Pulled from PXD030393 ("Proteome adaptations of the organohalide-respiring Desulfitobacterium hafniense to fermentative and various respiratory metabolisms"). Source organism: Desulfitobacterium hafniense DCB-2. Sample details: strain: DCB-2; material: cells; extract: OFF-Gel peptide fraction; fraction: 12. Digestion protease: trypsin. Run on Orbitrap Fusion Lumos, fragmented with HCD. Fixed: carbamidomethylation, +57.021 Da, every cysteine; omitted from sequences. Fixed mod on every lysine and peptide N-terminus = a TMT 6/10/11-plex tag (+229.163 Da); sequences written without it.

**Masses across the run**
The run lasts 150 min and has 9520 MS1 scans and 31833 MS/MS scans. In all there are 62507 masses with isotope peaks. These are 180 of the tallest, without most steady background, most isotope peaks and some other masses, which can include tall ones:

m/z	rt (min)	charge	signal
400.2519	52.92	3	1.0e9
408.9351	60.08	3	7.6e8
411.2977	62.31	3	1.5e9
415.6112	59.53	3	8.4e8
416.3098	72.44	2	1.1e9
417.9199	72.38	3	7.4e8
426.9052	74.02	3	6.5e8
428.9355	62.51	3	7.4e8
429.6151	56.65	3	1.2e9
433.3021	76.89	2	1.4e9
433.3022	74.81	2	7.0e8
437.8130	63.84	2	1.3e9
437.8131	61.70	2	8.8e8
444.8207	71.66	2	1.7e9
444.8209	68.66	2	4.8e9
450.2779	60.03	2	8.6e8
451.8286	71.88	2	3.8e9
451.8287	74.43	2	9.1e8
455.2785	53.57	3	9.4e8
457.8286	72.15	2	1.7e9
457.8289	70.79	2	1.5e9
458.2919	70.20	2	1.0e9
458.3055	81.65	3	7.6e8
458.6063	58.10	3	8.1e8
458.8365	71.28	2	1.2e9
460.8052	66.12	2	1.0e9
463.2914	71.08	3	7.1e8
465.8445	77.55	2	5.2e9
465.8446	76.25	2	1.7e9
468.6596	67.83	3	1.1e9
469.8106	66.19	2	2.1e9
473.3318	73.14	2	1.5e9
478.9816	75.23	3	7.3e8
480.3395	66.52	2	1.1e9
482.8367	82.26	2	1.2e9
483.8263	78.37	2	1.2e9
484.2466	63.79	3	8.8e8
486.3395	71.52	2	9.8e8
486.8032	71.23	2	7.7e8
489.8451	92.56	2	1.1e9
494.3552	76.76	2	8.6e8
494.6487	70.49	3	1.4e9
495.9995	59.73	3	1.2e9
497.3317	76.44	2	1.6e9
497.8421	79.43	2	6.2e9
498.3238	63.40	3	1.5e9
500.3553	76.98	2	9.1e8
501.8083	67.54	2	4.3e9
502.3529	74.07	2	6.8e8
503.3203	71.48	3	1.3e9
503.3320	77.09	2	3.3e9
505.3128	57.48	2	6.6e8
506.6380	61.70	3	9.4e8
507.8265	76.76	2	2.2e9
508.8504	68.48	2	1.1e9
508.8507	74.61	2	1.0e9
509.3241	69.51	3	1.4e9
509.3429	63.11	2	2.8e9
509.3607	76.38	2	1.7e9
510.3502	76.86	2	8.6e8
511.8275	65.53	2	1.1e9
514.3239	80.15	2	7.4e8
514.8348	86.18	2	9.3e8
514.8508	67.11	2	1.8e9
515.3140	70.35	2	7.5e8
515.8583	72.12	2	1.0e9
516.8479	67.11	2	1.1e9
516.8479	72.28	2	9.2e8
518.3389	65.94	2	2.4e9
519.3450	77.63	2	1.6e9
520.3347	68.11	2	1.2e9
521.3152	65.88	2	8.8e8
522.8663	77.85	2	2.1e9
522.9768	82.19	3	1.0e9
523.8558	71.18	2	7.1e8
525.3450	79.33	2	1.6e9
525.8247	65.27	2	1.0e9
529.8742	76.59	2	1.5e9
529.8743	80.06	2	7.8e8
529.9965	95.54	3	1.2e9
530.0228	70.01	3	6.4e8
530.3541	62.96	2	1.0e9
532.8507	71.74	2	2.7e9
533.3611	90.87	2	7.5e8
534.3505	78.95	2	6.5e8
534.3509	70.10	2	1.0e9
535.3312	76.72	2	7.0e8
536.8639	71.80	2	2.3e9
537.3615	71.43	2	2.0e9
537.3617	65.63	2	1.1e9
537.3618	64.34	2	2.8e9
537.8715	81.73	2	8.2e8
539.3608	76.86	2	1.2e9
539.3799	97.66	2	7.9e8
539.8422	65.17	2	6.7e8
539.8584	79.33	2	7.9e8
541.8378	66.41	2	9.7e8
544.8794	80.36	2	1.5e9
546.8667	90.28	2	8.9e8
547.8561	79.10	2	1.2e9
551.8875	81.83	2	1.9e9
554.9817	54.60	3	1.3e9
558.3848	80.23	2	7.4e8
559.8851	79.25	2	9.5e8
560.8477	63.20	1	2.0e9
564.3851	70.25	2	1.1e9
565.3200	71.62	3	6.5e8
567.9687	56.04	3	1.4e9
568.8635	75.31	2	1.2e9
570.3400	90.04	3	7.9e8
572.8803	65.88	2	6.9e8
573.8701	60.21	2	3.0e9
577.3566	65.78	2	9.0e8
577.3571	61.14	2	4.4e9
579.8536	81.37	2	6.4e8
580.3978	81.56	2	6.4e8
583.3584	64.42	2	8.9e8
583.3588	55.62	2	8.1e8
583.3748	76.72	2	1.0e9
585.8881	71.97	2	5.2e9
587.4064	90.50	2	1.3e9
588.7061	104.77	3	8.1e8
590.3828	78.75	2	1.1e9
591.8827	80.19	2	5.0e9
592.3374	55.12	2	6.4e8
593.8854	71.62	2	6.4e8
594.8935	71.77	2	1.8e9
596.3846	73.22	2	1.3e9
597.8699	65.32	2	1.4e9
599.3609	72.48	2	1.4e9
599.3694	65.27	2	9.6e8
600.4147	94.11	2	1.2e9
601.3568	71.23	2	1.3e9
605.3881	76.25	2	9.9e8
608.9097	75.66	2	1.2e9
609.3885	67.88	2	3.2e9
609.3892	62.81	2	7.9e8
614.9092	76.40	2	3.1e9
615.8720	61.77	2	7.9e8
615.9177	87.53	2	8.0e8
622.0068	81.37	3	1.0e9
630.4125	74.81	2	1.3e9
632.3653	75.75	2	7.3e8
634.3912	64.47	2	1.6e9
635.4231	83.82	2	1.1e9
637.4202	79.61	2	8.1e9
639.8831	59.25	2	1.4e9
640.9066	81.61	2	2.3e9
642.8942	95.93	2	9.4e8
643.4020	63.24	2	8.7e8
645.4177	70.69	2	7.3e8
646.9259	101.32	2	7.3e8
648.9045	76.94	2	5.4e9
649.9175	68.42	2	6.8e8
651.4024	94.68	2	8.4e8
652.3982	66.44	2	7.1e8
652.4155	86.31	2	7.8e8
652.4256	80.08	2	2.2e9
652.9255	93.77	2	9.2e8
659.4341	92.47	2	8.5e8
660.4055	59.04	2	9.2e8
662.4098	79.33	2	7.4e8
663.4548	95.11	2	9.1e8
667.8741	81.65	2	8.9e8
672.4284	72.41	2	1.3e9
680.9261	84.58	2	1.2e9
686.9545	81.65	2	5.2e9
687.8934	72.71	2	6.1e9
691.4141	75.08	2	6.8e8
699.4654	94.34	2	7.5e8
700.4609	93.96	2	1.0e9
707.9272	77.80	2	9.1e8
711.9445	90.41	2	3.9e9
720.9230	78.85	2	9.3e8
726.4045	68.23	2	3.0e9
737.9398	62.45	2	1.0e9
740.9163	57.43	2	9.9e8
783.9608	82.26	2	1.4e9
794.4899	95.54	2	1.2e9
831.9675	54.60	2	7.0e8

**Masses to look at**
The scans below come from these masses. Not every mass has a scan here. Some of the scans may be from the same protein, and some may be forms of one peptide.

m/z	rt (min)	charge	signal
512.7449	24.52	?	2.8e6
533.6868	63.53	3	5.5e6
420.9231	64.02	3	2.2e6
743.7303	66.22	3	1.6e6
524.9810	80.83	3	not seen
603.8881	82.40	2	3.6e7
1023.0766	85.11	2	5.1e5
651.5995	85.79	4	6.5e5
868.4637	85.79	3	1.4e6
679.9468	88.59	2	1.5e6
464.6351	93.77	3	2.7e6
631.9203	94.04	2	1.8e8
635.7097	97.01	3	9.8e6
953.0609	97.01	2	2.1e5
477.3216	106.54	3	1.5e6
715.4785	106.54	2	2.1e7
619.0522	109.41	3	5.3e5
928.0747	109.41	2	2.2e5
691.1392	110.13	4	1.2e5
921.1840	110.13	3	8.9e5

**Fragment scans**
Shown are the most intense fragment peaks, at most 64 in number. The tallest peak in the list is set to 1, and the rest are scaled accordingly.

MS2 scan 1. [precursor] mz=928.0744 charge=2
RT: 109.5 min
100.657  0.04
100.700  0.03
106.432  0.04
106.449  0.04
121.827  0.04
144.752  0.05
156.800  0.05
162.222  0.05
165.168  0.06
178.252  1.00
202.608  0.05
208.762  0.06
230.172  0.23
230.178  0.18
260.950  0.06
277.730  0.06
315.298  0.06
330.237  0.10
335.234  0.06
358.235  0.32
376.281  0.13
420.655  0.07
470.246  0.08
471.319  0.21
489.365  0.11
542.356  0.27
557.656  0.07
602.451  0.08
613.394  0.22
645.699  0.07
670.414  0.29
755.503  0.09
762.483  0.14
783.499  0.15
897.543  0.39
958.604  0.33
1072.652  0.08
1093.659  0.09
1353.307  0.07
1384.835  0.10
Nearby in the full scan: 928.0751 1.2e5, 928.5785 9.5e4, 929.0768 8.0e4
Peak identities: y1 +K = 376.281, y2 +I = 489.365, y3 +L = 602.451, y4 +C = 762.483, y6 +PV = 958.604, y7 +N = 1072.652, y11 = 1384.835, b1 +Q = 358.235, b2 +I = 471.319, b3 +A = 542.356, b4 +A = 613.394, b5 +G = 670.414, b6 +L = 783.499, b7 +N = 897.543, b9 +PV = 1093.659, a1 = 330.237, a6 = 755.503, internal PVCL = 470.246, intact tag = 230.172
Hits:
* QIAAGLNPVCLIK (confident)

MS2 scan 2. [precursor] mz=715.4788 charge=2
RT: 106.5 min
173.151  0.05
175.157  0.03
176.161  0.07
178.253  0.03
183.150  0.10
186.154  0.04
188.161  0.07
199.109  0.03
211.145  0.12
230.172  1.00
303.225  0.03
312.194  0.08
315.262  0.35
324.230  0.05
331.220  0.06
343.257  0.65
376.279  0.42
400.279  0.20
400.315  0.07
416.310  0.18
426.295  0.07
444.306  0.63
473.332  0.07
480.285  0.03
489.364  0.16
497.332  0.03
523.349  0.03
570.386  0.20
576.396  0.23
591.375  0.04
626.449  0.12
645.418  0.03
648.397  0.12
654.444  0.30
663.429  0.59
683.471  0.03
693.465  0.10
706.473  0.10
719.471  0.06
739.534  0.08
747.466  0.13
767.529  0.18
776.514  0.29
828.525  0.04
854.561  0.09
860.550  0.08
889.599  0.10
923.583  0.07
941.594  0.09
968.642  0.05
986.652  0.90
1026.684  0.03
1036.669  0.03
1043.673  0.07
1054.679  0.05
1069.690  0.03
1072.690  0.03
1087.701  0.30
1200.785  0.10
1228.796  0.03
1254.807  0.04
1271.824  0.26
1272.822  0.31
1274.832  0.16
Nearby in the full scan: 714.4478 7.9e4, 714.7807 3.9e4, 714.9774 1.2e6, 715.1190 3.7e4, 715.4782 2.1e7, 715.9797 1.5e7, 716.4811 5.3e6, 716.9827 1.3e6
Peak identities: y1 +K = 376.279, y2 +L = 489.364, y3 +S = 576.396, y4 +S = 663.429, y5 +I = 776.514, y6 +L = 889.599, y7 +P = 986.652, y8 +T = 1087.701, b1 +L = 343.257, b2 +T = 444.306, b4 +PL = 654.444, b5 +I = 767.529, b6 +S = 854.561, b7 +S = 941.594, b8 +L = 1054.679, y4-H2O = 645.418, y7-H2O = 968.642, y8-H2O = 1069.690, b2-H2O = 426.295, b3-H2O = 523.349, b7-H2O = 923.583, b8-H2O = 1036.669, a1 = 315.262, a2 = 416.310, a4 = 626.449, a5 = 739.534, a8 = 1026.684, precursor-H2O^2 = 706.473, internal PL-CO = 183.150, internal TP = 199.109, internal PL = 211.145, internal TPL = 312.194, internal PLI = 324.230, intact tag = 230.172
Hits:
* LTPLISSLK (confident)

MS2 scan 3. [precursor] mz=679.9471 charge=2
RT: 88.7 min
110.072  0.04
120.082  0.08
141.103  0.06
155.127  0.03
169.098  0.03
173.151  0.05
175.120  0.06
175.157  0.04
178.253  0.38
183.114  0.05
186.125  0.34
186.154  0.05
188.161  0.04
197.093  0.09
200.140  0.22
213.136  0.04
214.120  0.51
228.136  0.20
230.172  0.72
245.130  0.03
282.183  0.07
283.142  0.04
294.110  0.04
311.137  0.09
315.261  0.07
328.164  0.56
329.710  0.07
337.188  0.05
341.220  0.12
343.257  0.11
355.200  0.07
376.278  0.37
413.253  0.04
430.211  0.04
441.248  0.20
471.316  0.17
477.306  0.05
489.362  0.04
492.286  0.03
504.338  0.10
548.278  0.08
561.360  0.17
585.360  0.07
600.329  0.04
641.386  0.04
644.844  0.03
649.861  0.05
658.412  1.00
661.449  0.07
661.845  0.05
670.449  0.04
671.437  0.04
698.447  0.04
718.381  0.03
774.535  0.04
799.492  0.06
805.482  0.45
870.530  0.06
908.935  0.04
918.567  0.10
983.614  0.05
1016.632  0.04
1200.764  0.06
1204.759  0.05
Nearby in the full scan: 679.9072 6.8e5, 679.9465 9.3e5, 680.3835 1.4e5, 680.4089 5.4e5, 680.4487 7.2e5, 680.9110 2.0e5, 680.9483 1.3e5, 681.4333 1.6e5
Peak identities: y1 +K = 376.278, y2 +I = 489.362, y4 +TA = 661.449, y5 +L = 774.535, y7 +QN = 1016.632, b1 +I = 343.257, b2 +Q = 471.316, b3 +N = 585.360, b4 +L = 698.447, b5 +T = 799.492, b6 +A = 870.530, b7 +I = 983.614, a1 = 315.261, a4 = 670.449, precursor-NH3^2 = 671.437, intact tag = 230.172
Hits:
* IQNLTAIK (confident)

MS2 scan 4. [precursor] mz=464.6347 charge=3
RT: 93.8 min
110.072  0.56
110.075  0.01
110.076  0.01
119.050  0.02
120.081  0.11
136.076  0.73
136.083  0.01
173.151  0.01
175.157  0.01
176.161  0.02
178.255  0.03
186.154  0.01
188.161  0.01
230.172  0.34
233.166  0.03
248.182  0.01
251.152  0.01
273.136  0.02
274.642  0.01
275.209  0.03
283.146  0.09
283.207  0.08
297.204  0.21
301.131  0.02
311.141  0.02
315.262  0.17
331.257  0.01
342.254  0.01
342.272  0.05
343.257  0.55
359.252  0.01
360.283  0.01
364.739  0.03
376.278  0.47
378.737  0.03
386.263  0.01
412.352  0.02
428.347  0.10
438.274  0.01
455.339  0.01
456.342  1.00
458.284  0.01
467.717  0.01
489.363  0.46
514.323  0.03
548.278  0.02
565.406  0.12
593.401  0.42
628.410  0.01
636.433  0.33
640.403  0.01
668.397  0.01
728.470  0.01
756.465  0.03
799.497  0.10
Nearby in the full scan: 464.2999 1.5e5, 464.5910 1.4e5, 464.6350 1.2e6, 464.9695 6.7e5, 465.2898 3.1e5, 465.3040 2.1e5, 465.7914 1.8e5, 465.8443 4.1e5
Peak identities: y1 +K = 376.278, y2 +I = 489.363, y3 +F = 636.433, y4 +Y = 799.497, b1 +I = 343.257, b2 +I = 456.342, b3 +H = 593.401, b3^2 = 297.204, b4 +Y = 756.465, b4^2 = 378.737, y1-NH3 = 359.252, a1 = 315.262, a2 = 428.347, a3 = 565.406, a4 = 728.470, internal IH = 251.152, internal HY-CO = 273.136, internal YF-CO = 283.146, internal HY = 301.131, internal YF = 311.141, immonium H = 110.072, immonium F = 120.081, immonium Y = 136.076, intact tag = 230.172
Hits:
* IIHYFIK (confident)

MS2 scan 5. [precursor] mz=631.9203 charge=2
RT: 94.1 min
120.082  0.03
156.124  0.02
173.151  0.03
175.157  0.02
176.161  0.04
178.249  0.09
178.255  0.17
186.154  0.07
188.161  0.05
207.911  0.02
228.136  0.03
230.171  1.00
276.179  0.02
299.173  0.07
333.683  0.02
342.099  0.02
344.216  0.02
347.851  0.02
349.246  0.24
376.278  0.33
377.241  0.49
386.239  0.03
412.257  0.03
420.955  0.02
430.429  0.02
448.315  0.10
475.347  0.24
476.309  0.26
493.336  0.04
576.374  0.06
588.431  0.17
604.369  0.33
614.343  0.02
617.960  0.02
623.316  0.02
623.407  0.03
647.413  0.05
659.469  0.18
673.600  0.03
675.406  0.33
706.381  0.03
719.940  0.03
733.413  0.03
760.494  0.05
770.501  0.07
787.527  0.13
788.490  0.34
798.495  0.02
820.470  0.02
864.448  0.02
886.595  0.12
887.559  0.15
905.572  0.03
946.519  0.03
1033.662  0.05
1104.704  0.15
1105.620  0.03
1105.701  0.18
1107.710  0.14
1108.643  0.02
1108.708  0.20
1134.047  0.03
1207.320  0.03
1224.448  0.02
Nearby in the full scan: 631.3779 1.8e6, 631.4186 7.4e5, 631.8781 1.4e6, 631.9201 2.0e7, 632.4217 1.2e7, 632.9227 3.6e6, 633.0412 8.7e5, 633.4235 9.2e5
Peak identities: y1 +K = 376.278, y2 +V = 475.347, y3 +L = 588.431, y4 +A = 659.469, y5 +Q = 787.527, y6 +V = 886.595, b1 +F = 377.241, b2 +V = 476.309, b3 +Q = 604.369, b4 +A = 675.406, b5 +L = 788.490, b6 +V = 887.559, y5-NH3 = 770.501, a1 = 349.246, a2 = 448.315, a3 = 576.374, a4 = 647.413, a5 = 760.494, precursor-NH3^2 = 623.407, internal VQ = 228.136, internal VQA = 299.173, internal VQAL = 412.257, immonium F = 120.082, intact tag = 230.171
Hits:
* FVQALVK (confident)

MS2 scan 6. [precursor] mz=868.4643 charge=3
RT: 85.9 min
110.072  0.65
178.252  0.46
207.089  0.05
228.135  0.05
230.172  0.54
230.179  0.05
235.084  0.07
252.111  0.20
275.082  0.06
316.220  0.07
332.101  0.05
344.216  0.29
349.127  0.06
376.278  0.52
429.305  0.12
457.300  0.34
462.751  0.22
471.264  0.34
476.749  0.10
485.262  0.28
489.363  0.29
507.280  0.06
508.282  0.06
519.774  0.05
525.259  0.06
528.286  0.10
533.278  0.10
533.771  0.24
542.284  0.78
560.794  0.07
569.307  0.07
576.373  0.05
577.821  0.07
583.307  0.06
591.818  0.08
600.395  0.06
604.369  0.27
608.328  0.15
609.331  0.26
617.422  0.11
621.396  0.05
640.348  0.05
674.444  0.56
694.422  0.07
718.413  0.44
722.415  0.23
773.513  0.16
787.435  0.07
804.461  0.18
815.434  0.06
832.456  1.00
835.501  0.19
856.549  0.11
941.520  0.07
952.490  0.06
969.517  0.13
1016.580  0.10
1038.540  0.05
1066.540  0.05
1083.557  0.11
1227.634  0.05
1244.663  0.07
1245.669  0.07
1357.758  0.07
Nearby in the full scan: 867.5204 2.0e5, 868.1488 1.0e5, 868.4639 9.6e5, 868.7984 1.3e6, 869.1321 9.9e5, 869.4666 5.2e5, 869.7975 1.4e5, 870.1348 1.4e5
Peak identities: y1 +K = 376.278, y2 +I = 489.363, y3 +Q = 617.422, y4 +G = 674.444, y5 +V = 773.513, b1 +N = 344.216, b2 +L = 457.300, b3 +F = 604.369, b4 +N = 718.413, b5 +N = 832.456, b6 +H = 969.517, b6^2 = 485.262, b7 +N = 1083.557, b7^2 = 542.284, b8^2 +V = 591.818, y3-NH3 = 600.395, y6-CH4SO = 856.549, y7-CH4SO = 1016.580, y9-CH4SO = 1244.663, y10-CH4SO = 1357.758, b5-NH3 = 815.434, b6-NH3 = 952.490, b6-NH3^2 = 476.749, b7-NH3 = 1066.540, b7-H2O^2 = 533.278, b7-NH3^2 = 533.771, b8-NH3^2 = 583.307, a1 = 316.220, a2 = 429.305, a3 = 576.373, a5 = 804.461, a6 = 941.520, internal LN = 228.135, internal NH = 252.111, internal NC = 275.082, immonium H = 110.072, intact tag = 230.172, y9-CH4SO+i = 1245.669
Hits:
* NLFNNHNVLNNCM(ox)VGQIK (confident)

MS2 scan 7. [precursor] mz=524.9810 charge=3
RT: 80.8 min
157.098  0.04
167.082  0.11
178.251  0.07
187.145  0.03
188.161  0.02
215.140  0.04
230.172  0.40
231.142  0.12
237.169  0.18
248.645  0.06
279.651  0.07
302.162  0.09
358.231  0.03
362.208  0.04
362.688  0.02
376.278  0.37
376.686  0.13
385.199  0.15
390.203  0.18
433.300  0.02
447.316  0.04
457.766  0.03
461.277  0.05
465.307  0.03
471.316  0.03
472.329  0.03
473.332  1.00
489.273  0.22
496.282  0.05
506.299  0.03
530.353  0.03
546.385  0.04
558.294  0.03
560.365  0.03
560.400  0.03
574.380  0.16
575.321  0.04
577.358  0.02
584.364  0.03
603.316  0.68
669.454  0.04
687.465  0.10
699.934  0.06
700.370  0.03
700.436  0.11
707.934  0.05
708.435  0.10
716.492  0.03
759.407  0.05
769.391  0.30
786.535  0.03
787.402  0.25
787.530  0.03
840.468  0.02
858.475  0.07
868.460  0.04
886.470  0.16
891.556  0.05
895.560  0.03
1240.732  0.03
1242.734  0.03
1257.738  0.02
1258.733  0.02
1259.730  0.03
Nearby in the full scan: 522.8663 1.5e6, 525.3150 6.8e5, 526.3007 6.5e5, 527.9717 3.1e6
Peak identities: y1 +K = 376.278, y2 +P = 473.332, y2^2 = 237.169, y3 +T = 574.380, y4 +L = 687.465, y5 +V = 786.535, b1 +C = 390.203, b2 +V = 489.273, b3 +N = 603.316, b4 +P = 700.370, b5 +S = 787.402, b6 +V = 886.470, y4-H2O = 669.454, b5-H2O = 769.391, b6-H2O = 868.460, a1 = 362.208, a2 = 461.277, a3 = 575.321, a5 = 759.407, a6 = 858.475, internal LT-CO = 187.145, internal LT = 215.140, intact tag = 230.172
Hits:
* CVNPSVLTPK (confident)

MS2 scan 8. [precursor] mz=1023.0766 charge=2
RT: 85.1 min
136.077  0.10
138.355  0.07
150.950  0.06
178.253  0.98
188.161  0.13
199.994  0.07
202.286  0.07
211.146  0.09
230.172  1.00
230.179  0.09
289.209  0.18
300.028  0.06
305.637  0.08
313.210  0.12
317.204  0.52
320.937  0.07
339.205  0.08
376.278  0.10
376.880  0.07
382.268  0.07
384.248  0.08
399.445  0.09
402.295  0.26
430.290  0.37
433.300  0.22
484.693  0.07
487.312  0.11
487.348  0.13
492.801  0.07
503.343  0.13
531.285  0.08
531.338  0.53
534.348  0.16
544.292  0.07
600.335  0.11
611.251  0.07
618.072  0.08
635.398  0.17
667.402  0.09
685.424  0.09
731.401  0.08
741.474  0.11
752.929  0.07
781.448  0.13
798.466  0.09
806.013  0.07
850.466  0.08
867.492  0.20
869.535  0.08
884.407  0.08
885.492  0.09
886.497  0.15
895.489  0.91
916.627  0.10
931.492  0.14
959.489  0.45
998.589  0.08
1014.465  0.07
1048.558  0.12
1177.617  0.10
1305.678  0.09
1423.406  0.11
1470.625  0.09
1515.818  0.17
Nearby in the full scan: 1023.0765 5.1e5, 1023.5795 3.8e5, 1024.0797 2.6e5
Peak identities: y1 +K = 376.278, y2 +G = 433.300, y3 +T = 534.348, y4 +T = 635.398, y5 +Y = 798.466, y6 +S = 885.492, y7 +Y = 1048.558, b1 +S = 317.204, b2 +I = 430.290, b3 +T = 531.338, b5 +PI = 741.474, b6 +Q = 869.535, a1 = 289.209, a2 = 402.295, a3 = 503.343, internal PIQ = 339.205, immonium Y = 136.077, intact tag = 230.172
Hits:
* SITPIQQYSYTTGK (confident)

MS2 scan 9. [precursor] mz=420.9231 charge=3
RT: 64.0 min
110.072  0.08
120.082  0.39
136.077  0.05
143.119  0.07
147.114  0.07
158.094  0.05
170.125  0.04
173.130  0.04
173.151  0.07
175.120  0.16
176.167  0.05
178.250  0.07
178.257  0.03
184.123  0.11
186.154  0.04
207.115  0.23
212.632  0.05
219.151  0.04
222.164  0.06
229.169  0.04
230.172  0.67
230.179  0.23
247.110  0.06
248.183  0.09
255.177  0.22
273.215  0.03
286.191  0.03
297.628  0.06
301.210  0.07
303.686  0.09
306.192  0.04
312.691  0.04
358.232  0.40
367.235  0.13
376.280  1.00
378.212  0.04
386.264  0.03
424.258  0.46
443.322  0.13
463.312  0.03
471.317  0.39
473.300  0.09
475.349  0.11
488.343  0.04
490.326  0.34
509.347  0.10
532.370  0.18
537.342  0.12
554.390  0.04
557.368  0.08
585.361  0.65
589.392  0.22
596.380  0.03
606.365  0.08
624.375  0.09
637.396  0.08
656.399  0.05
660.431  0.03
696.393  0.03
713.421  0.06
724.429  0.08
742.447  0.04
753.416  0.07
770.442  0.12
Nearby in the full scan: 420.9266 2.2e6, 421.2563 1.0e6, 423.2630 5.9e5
Peak identities: y1 +K = 376.280, y2 +N = 490.326, y3 +F = 637.396, y4 +S = 724.429, b1 +H = 367.235, b1^2 = 184.123, b2 +G = 424.258, b2^2 = 212.632, b3 +I = 537.342, b4 +S = 624.375, b4^2 = 312.691, y2-NH3 = 473.300, b4-H2O = 606.365, b4-H2O^2 = 303.686, a3 = 509.347, a4 = 596.380, immonium H = 110.072, immonium F = 120.082, intact tag = 230.172
Hits:
* HGISFNK (confident)

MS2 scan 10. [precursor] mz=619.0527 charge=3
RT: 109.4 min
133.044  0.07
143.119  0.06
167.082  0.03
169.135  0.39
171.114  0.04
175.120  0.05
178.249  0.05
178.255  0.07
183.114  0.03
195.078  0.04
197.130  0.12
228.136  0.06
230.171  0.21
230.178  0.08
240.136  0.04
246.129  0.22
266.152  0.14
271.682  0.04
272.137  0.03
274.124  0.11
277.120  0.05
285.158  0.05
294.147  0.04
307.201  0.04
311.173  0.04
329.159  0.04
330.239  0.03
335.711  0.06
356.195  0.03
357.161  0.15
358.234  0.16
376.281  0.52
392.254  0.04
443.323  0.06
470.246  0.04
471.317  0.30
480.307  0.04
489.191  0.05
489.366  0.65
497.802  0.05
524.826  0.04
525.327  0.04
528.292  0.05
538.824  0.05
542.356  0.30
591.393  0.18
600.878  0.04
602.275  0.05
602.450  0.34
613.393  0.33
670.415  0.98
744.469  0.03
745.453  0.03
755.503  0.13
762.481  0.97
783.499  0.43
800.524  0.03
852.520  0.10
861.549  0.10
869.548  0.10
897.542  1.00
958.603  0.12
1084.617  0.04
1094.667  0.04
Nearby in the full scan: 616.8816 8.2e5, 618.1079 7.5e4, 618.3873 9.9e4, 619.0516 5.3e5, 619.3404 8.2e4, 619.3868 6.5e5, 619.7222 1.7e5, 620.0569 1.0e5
The same neutral mass as scan 1, in a different charge state and at about the same time. The peaks in common include that scan's b5, b6, b7, y1, y2, y3, y4 and y6.
Peak identities: y1 +K = 376.281, y2 +I = 489.366, y3 +L = 602.450, y4 +C = 762.481, y5 +V = 861.549, y6 +P = 958.603, b1 +Q = 358.234, b2 +I = 471.317, b3 +A = 542.356, b4 +A = 613.393, b5 +G = 670.415, b6 +L = 783.499, b7 +N = 897.542, y4-H2O = 744.469, y4-NH3 = 745.453, b3-NH3 = 525.327, a1 = 330.239, a2 = 443.323, a6 = 755.503, a7 = 869.548, internal GL-CO = 143.119, internal PV-CO = 169.135, internal GL = 171.114, internal PV = 197.130, internal LN = 228.136, internal CL-CO = 246.129, internal CL = 274.124, internal GLN = 285.158, internal NPV = 311.173, internal AGLN = 356.195, internal PVC = 357.161, internal PVCL = 470.246, immonium C(cam) = 133.044, intact tag = 230.171
Hits:
* QIAAGLNPVCLIK (confident)

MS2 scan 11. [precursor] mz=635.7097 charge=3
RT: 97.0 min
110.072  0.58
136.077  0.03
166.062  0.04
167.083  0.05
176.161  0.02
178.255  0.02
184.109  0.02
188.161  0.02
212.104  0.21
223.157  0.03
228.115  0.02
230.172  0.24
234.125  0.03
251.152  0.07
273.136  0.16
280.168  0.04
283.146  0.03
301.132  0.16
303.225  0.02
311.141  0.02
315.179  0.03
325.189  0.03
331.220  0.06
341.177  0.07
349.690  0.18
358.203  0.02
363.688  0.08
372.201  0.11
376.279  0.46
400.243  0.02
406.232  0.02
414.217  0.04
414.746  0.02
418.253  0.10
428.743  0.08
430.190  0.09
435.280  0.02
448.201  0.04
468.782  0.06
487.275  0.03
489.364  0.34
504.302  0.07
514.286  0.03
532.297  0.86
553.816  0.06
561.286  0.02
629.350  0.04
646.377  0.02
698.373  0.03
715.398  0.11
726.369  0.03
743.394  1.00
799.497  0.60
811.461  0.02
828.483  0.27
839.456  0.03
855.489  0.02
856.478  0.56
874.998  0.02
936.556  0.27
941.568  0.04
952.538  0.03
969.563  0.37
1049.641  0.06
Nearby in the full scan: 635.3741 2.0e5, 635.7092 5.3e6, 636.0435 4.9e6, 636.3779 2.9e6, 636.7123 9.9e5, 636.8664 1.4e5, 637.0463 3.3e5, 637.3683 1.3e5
Relative to scan 4, the neutral mass is about 513.22 Da heavier. Recurring here: that scan's y1, y2 and y4. Shifted by that mass, divided by the ion's charge: that scan's b1 to 856.478 (b6 here), b2 to 969.563 (b7 here), b3^2 to 553.816 (b8^2 here).
Peak identities: y1 +K = 376.279, y2 +I = 489.364, y4 +YF = 799.497, y5 +H = 936.556, y5^2 = 468.782, y6 +I = 1049.641, b1 +T = 331.220, b2 +S = 418.253, b3 +N = 532.297, b4 +P = 629.350, b5 +N = 743.394, b6 +I = 856.478, b7 +I = 969.563, b8^2 +H = 553.816, b2-H2O = 400.243, b3-H2O = 514.286, b5-NH3 = 726.369, b6-NH3 = 839.456, b7-NH3 = 952.538, a1 = 303.225, a3 = 504.302, a5 = 715.398, a6 = 828.483, a7 = 941.568, internal NP-CO = 184.109, internal NP = 212.104, internal IH-CO = 223.157, internal IH = 251.152, internal HY-CO = 273.136, internal YF-CO = 283.146, internal HY = 301.132, internal YF = 311.141, internal PNI = 325.189, internal IHY = 414.217, internal HYF = 448.201, internal IHYF = 561.286, immonium H = 110.072, immonium Y = 136.077, intact tag = 230.172
Hits:
* TSNPNIIHYFIK (confident)

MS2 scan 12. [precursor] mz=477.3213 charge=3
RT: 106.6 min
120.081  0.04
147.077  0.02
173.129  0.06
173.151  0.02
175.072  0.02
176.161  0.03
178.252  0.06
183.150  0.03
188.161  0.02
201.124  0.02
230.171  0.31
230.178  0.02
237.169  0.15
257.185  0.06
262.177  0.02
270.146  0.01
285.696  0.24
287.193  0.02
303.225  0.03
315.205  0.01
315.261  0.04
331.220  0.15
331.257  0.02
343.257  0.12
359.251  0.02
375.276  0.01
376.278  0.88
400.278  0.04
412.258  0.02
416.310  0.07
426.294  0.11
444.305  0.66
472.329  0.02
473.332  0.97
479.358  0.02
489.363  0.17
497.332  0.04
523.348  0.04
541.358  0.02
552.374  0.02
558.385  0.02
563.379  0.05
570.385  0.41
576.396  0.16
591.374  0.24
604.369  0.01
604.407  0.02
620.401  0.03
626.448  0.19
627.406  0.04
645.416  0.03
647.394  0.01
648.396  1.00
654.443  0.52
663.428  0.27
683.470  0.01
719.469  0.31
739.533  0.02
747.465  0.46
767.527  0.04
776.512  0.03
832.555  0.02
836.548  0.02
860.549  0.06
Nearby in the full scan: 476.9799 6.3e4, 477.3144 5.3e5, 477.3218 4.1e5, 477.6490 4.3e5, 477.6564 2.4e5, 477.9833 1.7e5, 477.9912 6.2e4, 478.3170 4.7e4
The same neutral mass as scan 2, in a different charge state and at about the same time. The peaks in common include that scan's b2, b4, b5, y1, y2, y3, y4 and y5.
Peak identities: y1 +K = 376.278, y2 +L = 489.363, y3 +S = 576.396, y4 +S = 663.428, y5 +I = 776.512, b1 +L = 343.257, b2 +T = 444.305, b3 +P = 541.358, b4 +L = 654.443, b5 +I = 767.527, y1-NH3 = 359.251, y3-H2O = 558.385, y4-H2O = 645.416, b2-H2O = 426.294, b3-H2O = 523.348, b6-H2O = 836.548, a1 = 315.261, a2 = 416.310, a4 = 626.448, a5 = 739.533, intact tag = 230.171
Hits:
* LTPLISSLK (confident)

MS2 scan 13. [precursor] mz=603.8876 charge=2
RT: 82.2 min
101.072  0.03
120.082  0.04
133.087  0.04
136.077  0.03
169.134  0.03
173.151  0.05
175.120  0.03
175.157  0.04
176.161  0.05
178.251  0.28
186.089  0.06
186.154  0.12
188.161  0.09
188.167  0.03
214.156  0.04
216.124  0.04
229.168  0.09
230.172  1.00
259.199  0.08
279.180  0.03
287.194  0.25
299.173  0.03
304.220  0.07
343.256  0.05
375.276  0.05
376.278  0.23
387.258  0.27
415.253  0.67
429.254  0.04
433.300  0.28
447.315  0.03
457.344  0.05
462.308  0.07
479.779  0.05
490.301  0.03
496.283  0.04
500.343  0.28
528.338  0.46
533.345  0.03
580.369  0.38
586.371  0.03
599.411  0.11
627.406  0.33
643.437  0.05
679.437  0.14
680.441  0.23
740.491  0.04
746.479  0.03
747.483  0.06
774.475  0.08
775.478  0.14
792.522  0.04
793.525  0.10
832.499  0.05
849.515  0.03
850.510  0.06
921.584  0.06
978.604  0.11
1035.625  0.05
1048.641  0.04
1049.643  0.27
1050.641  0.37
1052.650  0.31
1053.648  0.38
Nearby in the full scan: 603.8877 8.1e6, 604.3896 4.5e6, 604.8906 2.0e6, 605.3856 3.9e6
Peak identities: y1 +K = 376.278, y2 +G = 433.300, y3 +F = 580.369, y4 +V = 679.437, y5 +L = 792.522, b1 +G = 287.194, b2 +Q = 415.253, b3 +L = 528.338, b4 +V = 627.406, b5 +F = 774.475, a1 = 259.199, a2 = 387.258, a3 = 500.343, a4 = 599.411, a5 = 746.479, immonium Q = 101.072, immonium F = 120.082, intact tag = 230.172
Hits:
* GQLVFGK (confident)

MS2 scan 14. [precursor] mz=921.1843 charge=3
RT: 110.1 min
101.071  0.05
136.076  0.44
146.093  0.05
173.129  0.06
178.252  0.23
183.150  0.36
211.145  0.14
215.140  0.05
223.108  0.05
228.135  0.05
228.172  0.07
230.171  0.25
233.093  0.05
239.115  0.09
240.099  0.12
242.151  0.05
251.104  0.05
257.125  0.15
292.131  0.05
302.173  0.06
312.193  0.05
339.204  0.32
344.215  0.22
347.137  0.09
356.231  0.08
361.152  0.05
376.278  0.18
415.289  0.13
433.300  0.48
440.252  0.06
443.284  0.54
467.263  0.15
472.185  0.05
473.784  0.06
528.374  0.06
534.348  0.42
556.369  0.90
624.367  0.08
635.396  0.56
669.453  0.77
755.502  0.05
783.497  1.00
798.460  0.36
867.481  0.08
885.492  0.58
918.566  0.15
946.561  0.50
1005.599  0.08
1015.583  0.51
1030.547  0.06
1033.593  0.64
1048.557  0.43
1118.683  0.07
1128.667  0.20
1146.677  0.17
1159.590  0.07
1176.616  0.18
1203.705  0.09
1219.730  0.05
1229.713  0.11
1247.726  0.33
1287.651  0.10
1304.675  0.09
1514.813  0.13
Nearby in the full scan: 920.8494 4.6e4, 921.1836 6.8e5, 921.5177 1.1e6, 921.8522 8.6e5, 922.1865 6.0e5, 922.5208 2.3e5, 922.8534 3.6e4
Compared with scan 8, the neutral mass is about 716.39 Da heavier. The peaks in common include scan 8's y1, y2, y3, y4, y5, y6 and y7. Shifted by that mass: scan 8's b1 to 1033.593 (b7 here), b2 to 1146.677 (b8 here), b3 to 1247.726 (b9 here).
Peak identities: y1 +K = 376.278, y2 +G = 433.300, y3 +T = 534.348, y4 +T = 635.396, y5 +Y = 798.460, y6 +S = 885.492, y7 +Y = 1048.557, y8 +Q = 1176.616, y9 +Q = 1304.675, y11 +PI = 1514.813, b1 +N = 344.215, b2 +V = 443.284, b3 +L = 556.369, b4 +L = 669.453, b5 +N = 783.497, b6 +Y = 946.561, b7 +S = 1033.593, b8 +I = 1146.677, b9 +T = 1247.726, y6-H2O = 867.481, y7-H2O = 1030.547, y8-NH3 = 1159.590, y9-NH3 = 1287.651, b7-H2O = 1015.583, b8-H2O = 1128.667, b9-H2O = 1229.713, a2 = 415.289, a3 = 528.374, a5 = 755.502, a6 = 918.566, a7 = 1005.599, a8 = 1118.683, a9 = 1219.730, internal PI-CO = 183.150, internal PI = 211.145, internal IT = 215.140, internal YS-CO = 223.108, internal LN = 228.135, internal YS-H2O = 233.093, internal IQ = 242.151, internal YS = 251.104, internal QQ = 257.125, internal QY = 292.131, internal SIT = 302.173, internal ITP = 312.193, internal PIQ = 339.204, internal TPIQ = 440.252, internal PIQQ = 467.263, immonium Q = 101.071, immonium Y = 136.076, intact tag = 230.171
Hits:
* NVLLNYSITPIQQYSYTTGK (confident)

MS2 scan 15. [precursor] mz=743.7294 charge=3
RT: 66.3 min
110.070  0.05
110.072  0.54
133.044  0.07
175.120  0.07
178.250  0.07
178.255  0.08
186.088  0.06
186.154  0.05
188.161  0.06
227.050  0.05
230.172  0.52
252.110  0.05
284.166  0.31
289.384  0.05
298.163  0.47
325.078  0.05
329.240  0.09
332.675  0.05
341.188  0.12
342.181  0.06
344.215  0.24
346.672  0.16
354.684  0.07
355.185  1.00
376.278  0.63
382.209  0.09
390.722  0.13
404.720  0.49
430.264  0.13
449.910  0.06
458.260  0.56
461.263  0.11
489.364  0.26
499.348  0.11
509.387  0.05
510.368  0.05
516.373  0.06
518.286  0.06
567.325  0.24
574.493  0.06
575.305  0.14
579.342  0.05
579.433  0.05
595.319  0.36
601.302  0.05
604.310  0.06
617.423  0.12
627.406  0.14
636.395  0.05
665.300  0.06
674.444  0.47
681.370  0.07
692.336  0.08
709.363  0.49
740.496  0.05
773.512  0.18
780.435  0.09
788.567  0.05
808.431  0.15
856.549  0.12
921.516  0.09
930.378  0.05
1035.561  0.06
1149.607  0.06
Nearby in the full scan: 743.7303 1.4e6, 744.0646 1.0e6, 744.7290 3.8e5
Compared with scan 6, the neutral mass is about 374.20 Da lighter. Recurring here: that scan's b1, y1, y2, y3, y4 and y5. Shifted by that mass, divided by the ion's charge: scan 6's b5 to 458.260 (b2 here), b6 to 595.319 (b3 here), b6^2 to 298.163 (b3^2 here), b7 to 709.363 (b4 here), b7^2 to 355.185 (b4^2 here).
Peak identities: y1 +K = 376.278, y2 +I = 489.364, y3 +Q = 617.423, y4 +G = 674.444, y5 +V = 773.512, b1 +N = 344.215, b2 +N = 458.260, b3 +H = 595.319, b3^2 = 298.163, b4 +N = 709.363, b4^2 = 355.185, b5 +V = 808.431, b5^2 = 404.720, b6 +L = 921.516, b6^2 = 461.263, b7 +N = 1035.561, b7^2 = 518.286, b8 +N = 1149.607, b8^2 = 575.305, y6-CH4SO = 856.549, b4-NH3 = 692.336, b4-NH3^2 = 346.672, a2 = 430.264, a3 = 567.325, a4 = 681.370, a5 = 780.435, internal GQ = 186.088, internal NH = 252.110, internal LNN = 342.181, immonium H = 110.072, immonium C(cam) = 133.044, intact tag = 230.172
Hits:
* NNHNVLNNCM(ox)VGQIK (confident)

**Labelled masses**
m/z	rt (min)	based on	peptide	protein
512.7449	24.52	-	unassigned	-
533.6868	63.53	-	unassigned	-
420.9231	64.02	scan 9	HGISFNK	60 kDa chaperonin (B8FVZ7)
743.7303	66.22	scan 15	NNHNVLNNCM(ox)VGQIK	ABC transporter related (B8FT95)
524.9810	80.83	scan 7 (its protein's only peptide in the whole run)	CVNPSVLTPK	Glyoxylate/hydroxypyruvate reductase B (B8FXC5) (rests on one peptide)
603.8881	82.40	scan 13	GQLVFGK	Purine nucleoside phosphorylase (B8FPN4)
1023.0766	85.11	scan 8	SITPIQQYSYTTGK	HTH OST-type domain-containing protein (B8FW66)
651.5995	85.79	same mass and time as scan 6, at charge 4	NLFNNHNVLNNCM(ox)VGQIK	ABC transporter related (B8FT95)
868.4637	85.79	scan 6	NLFNNHNVLNNCM(ox)VGQIK	ABC transporter related (B8FT95)
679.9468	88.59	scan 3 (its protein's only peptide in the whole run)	IQNLTAIK	Periplasmic binding protein (B8FSP7) (rests on one peptide)
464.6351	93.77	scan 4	IIHYFIK	HTH OST-type domain-containing protein (B8FW66)
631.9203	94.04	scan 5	FVQALVK	Purine nucleoside phosphorylase (B8FPN4)
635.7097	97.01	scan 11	TSNPNIIHYFIK	HTH OST-type domain-containing protein (B8FW66)
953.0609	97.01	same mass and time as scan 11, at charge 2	TSNPNIIHYFIK	HTH OST-type domain-containing protein (B8FW66)
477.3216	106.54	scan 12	LTPLISSLK	HTH OST-type domain-containing protein (B8FW66)
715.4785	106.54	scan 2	LTPLISSLK	HTH OST-type domain-containing protein (B8FW66)
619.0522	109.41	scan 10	QIAAGLNPVCLIK	60 kDa chaperonin (B8FVZ7)
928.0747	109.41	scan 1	QIAAGLNPVCLIK	60 kDa chaperonin (B8FVZ7)
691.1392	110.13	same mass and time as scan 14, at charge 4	NVLLNYSITPIQQYSYTTGK	HTH OST-type domain-containing protein (B8FW66)
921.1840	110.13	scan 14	NVLLNYSITPIQQYSYTTGK	HTH OST-type domain-containing protein (B8FW66)

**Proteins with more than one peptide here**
- Scans 1, 9 and 10: 2 peptides of 60 kDa chaperonin (Dhaf_0719, B8FVZ7). These scans cover residues 105-117 and 189-195 of its 523 residues.
- Scans 2, 4, 8, 11, 12 and 14: 5 peptides of HTH OST-type domain-containing protein (Dhaf_2652, B8FW66). These scans cover residues 53-72, 219-227 and 236-247 of its 253 residues.
- Scans 5 and 13: 2 peptides of Purine nucleoside phosphorylase (Dhaf_3448, B8FPN4). These scans cover residues 67-73 and 268-274 of its 277 residues.
- Scans 6 and 15: 2 peptides of ABC transporter related (Dhaf_2298, B8FT95). These scans cover residues 90-107 of its 247 residues.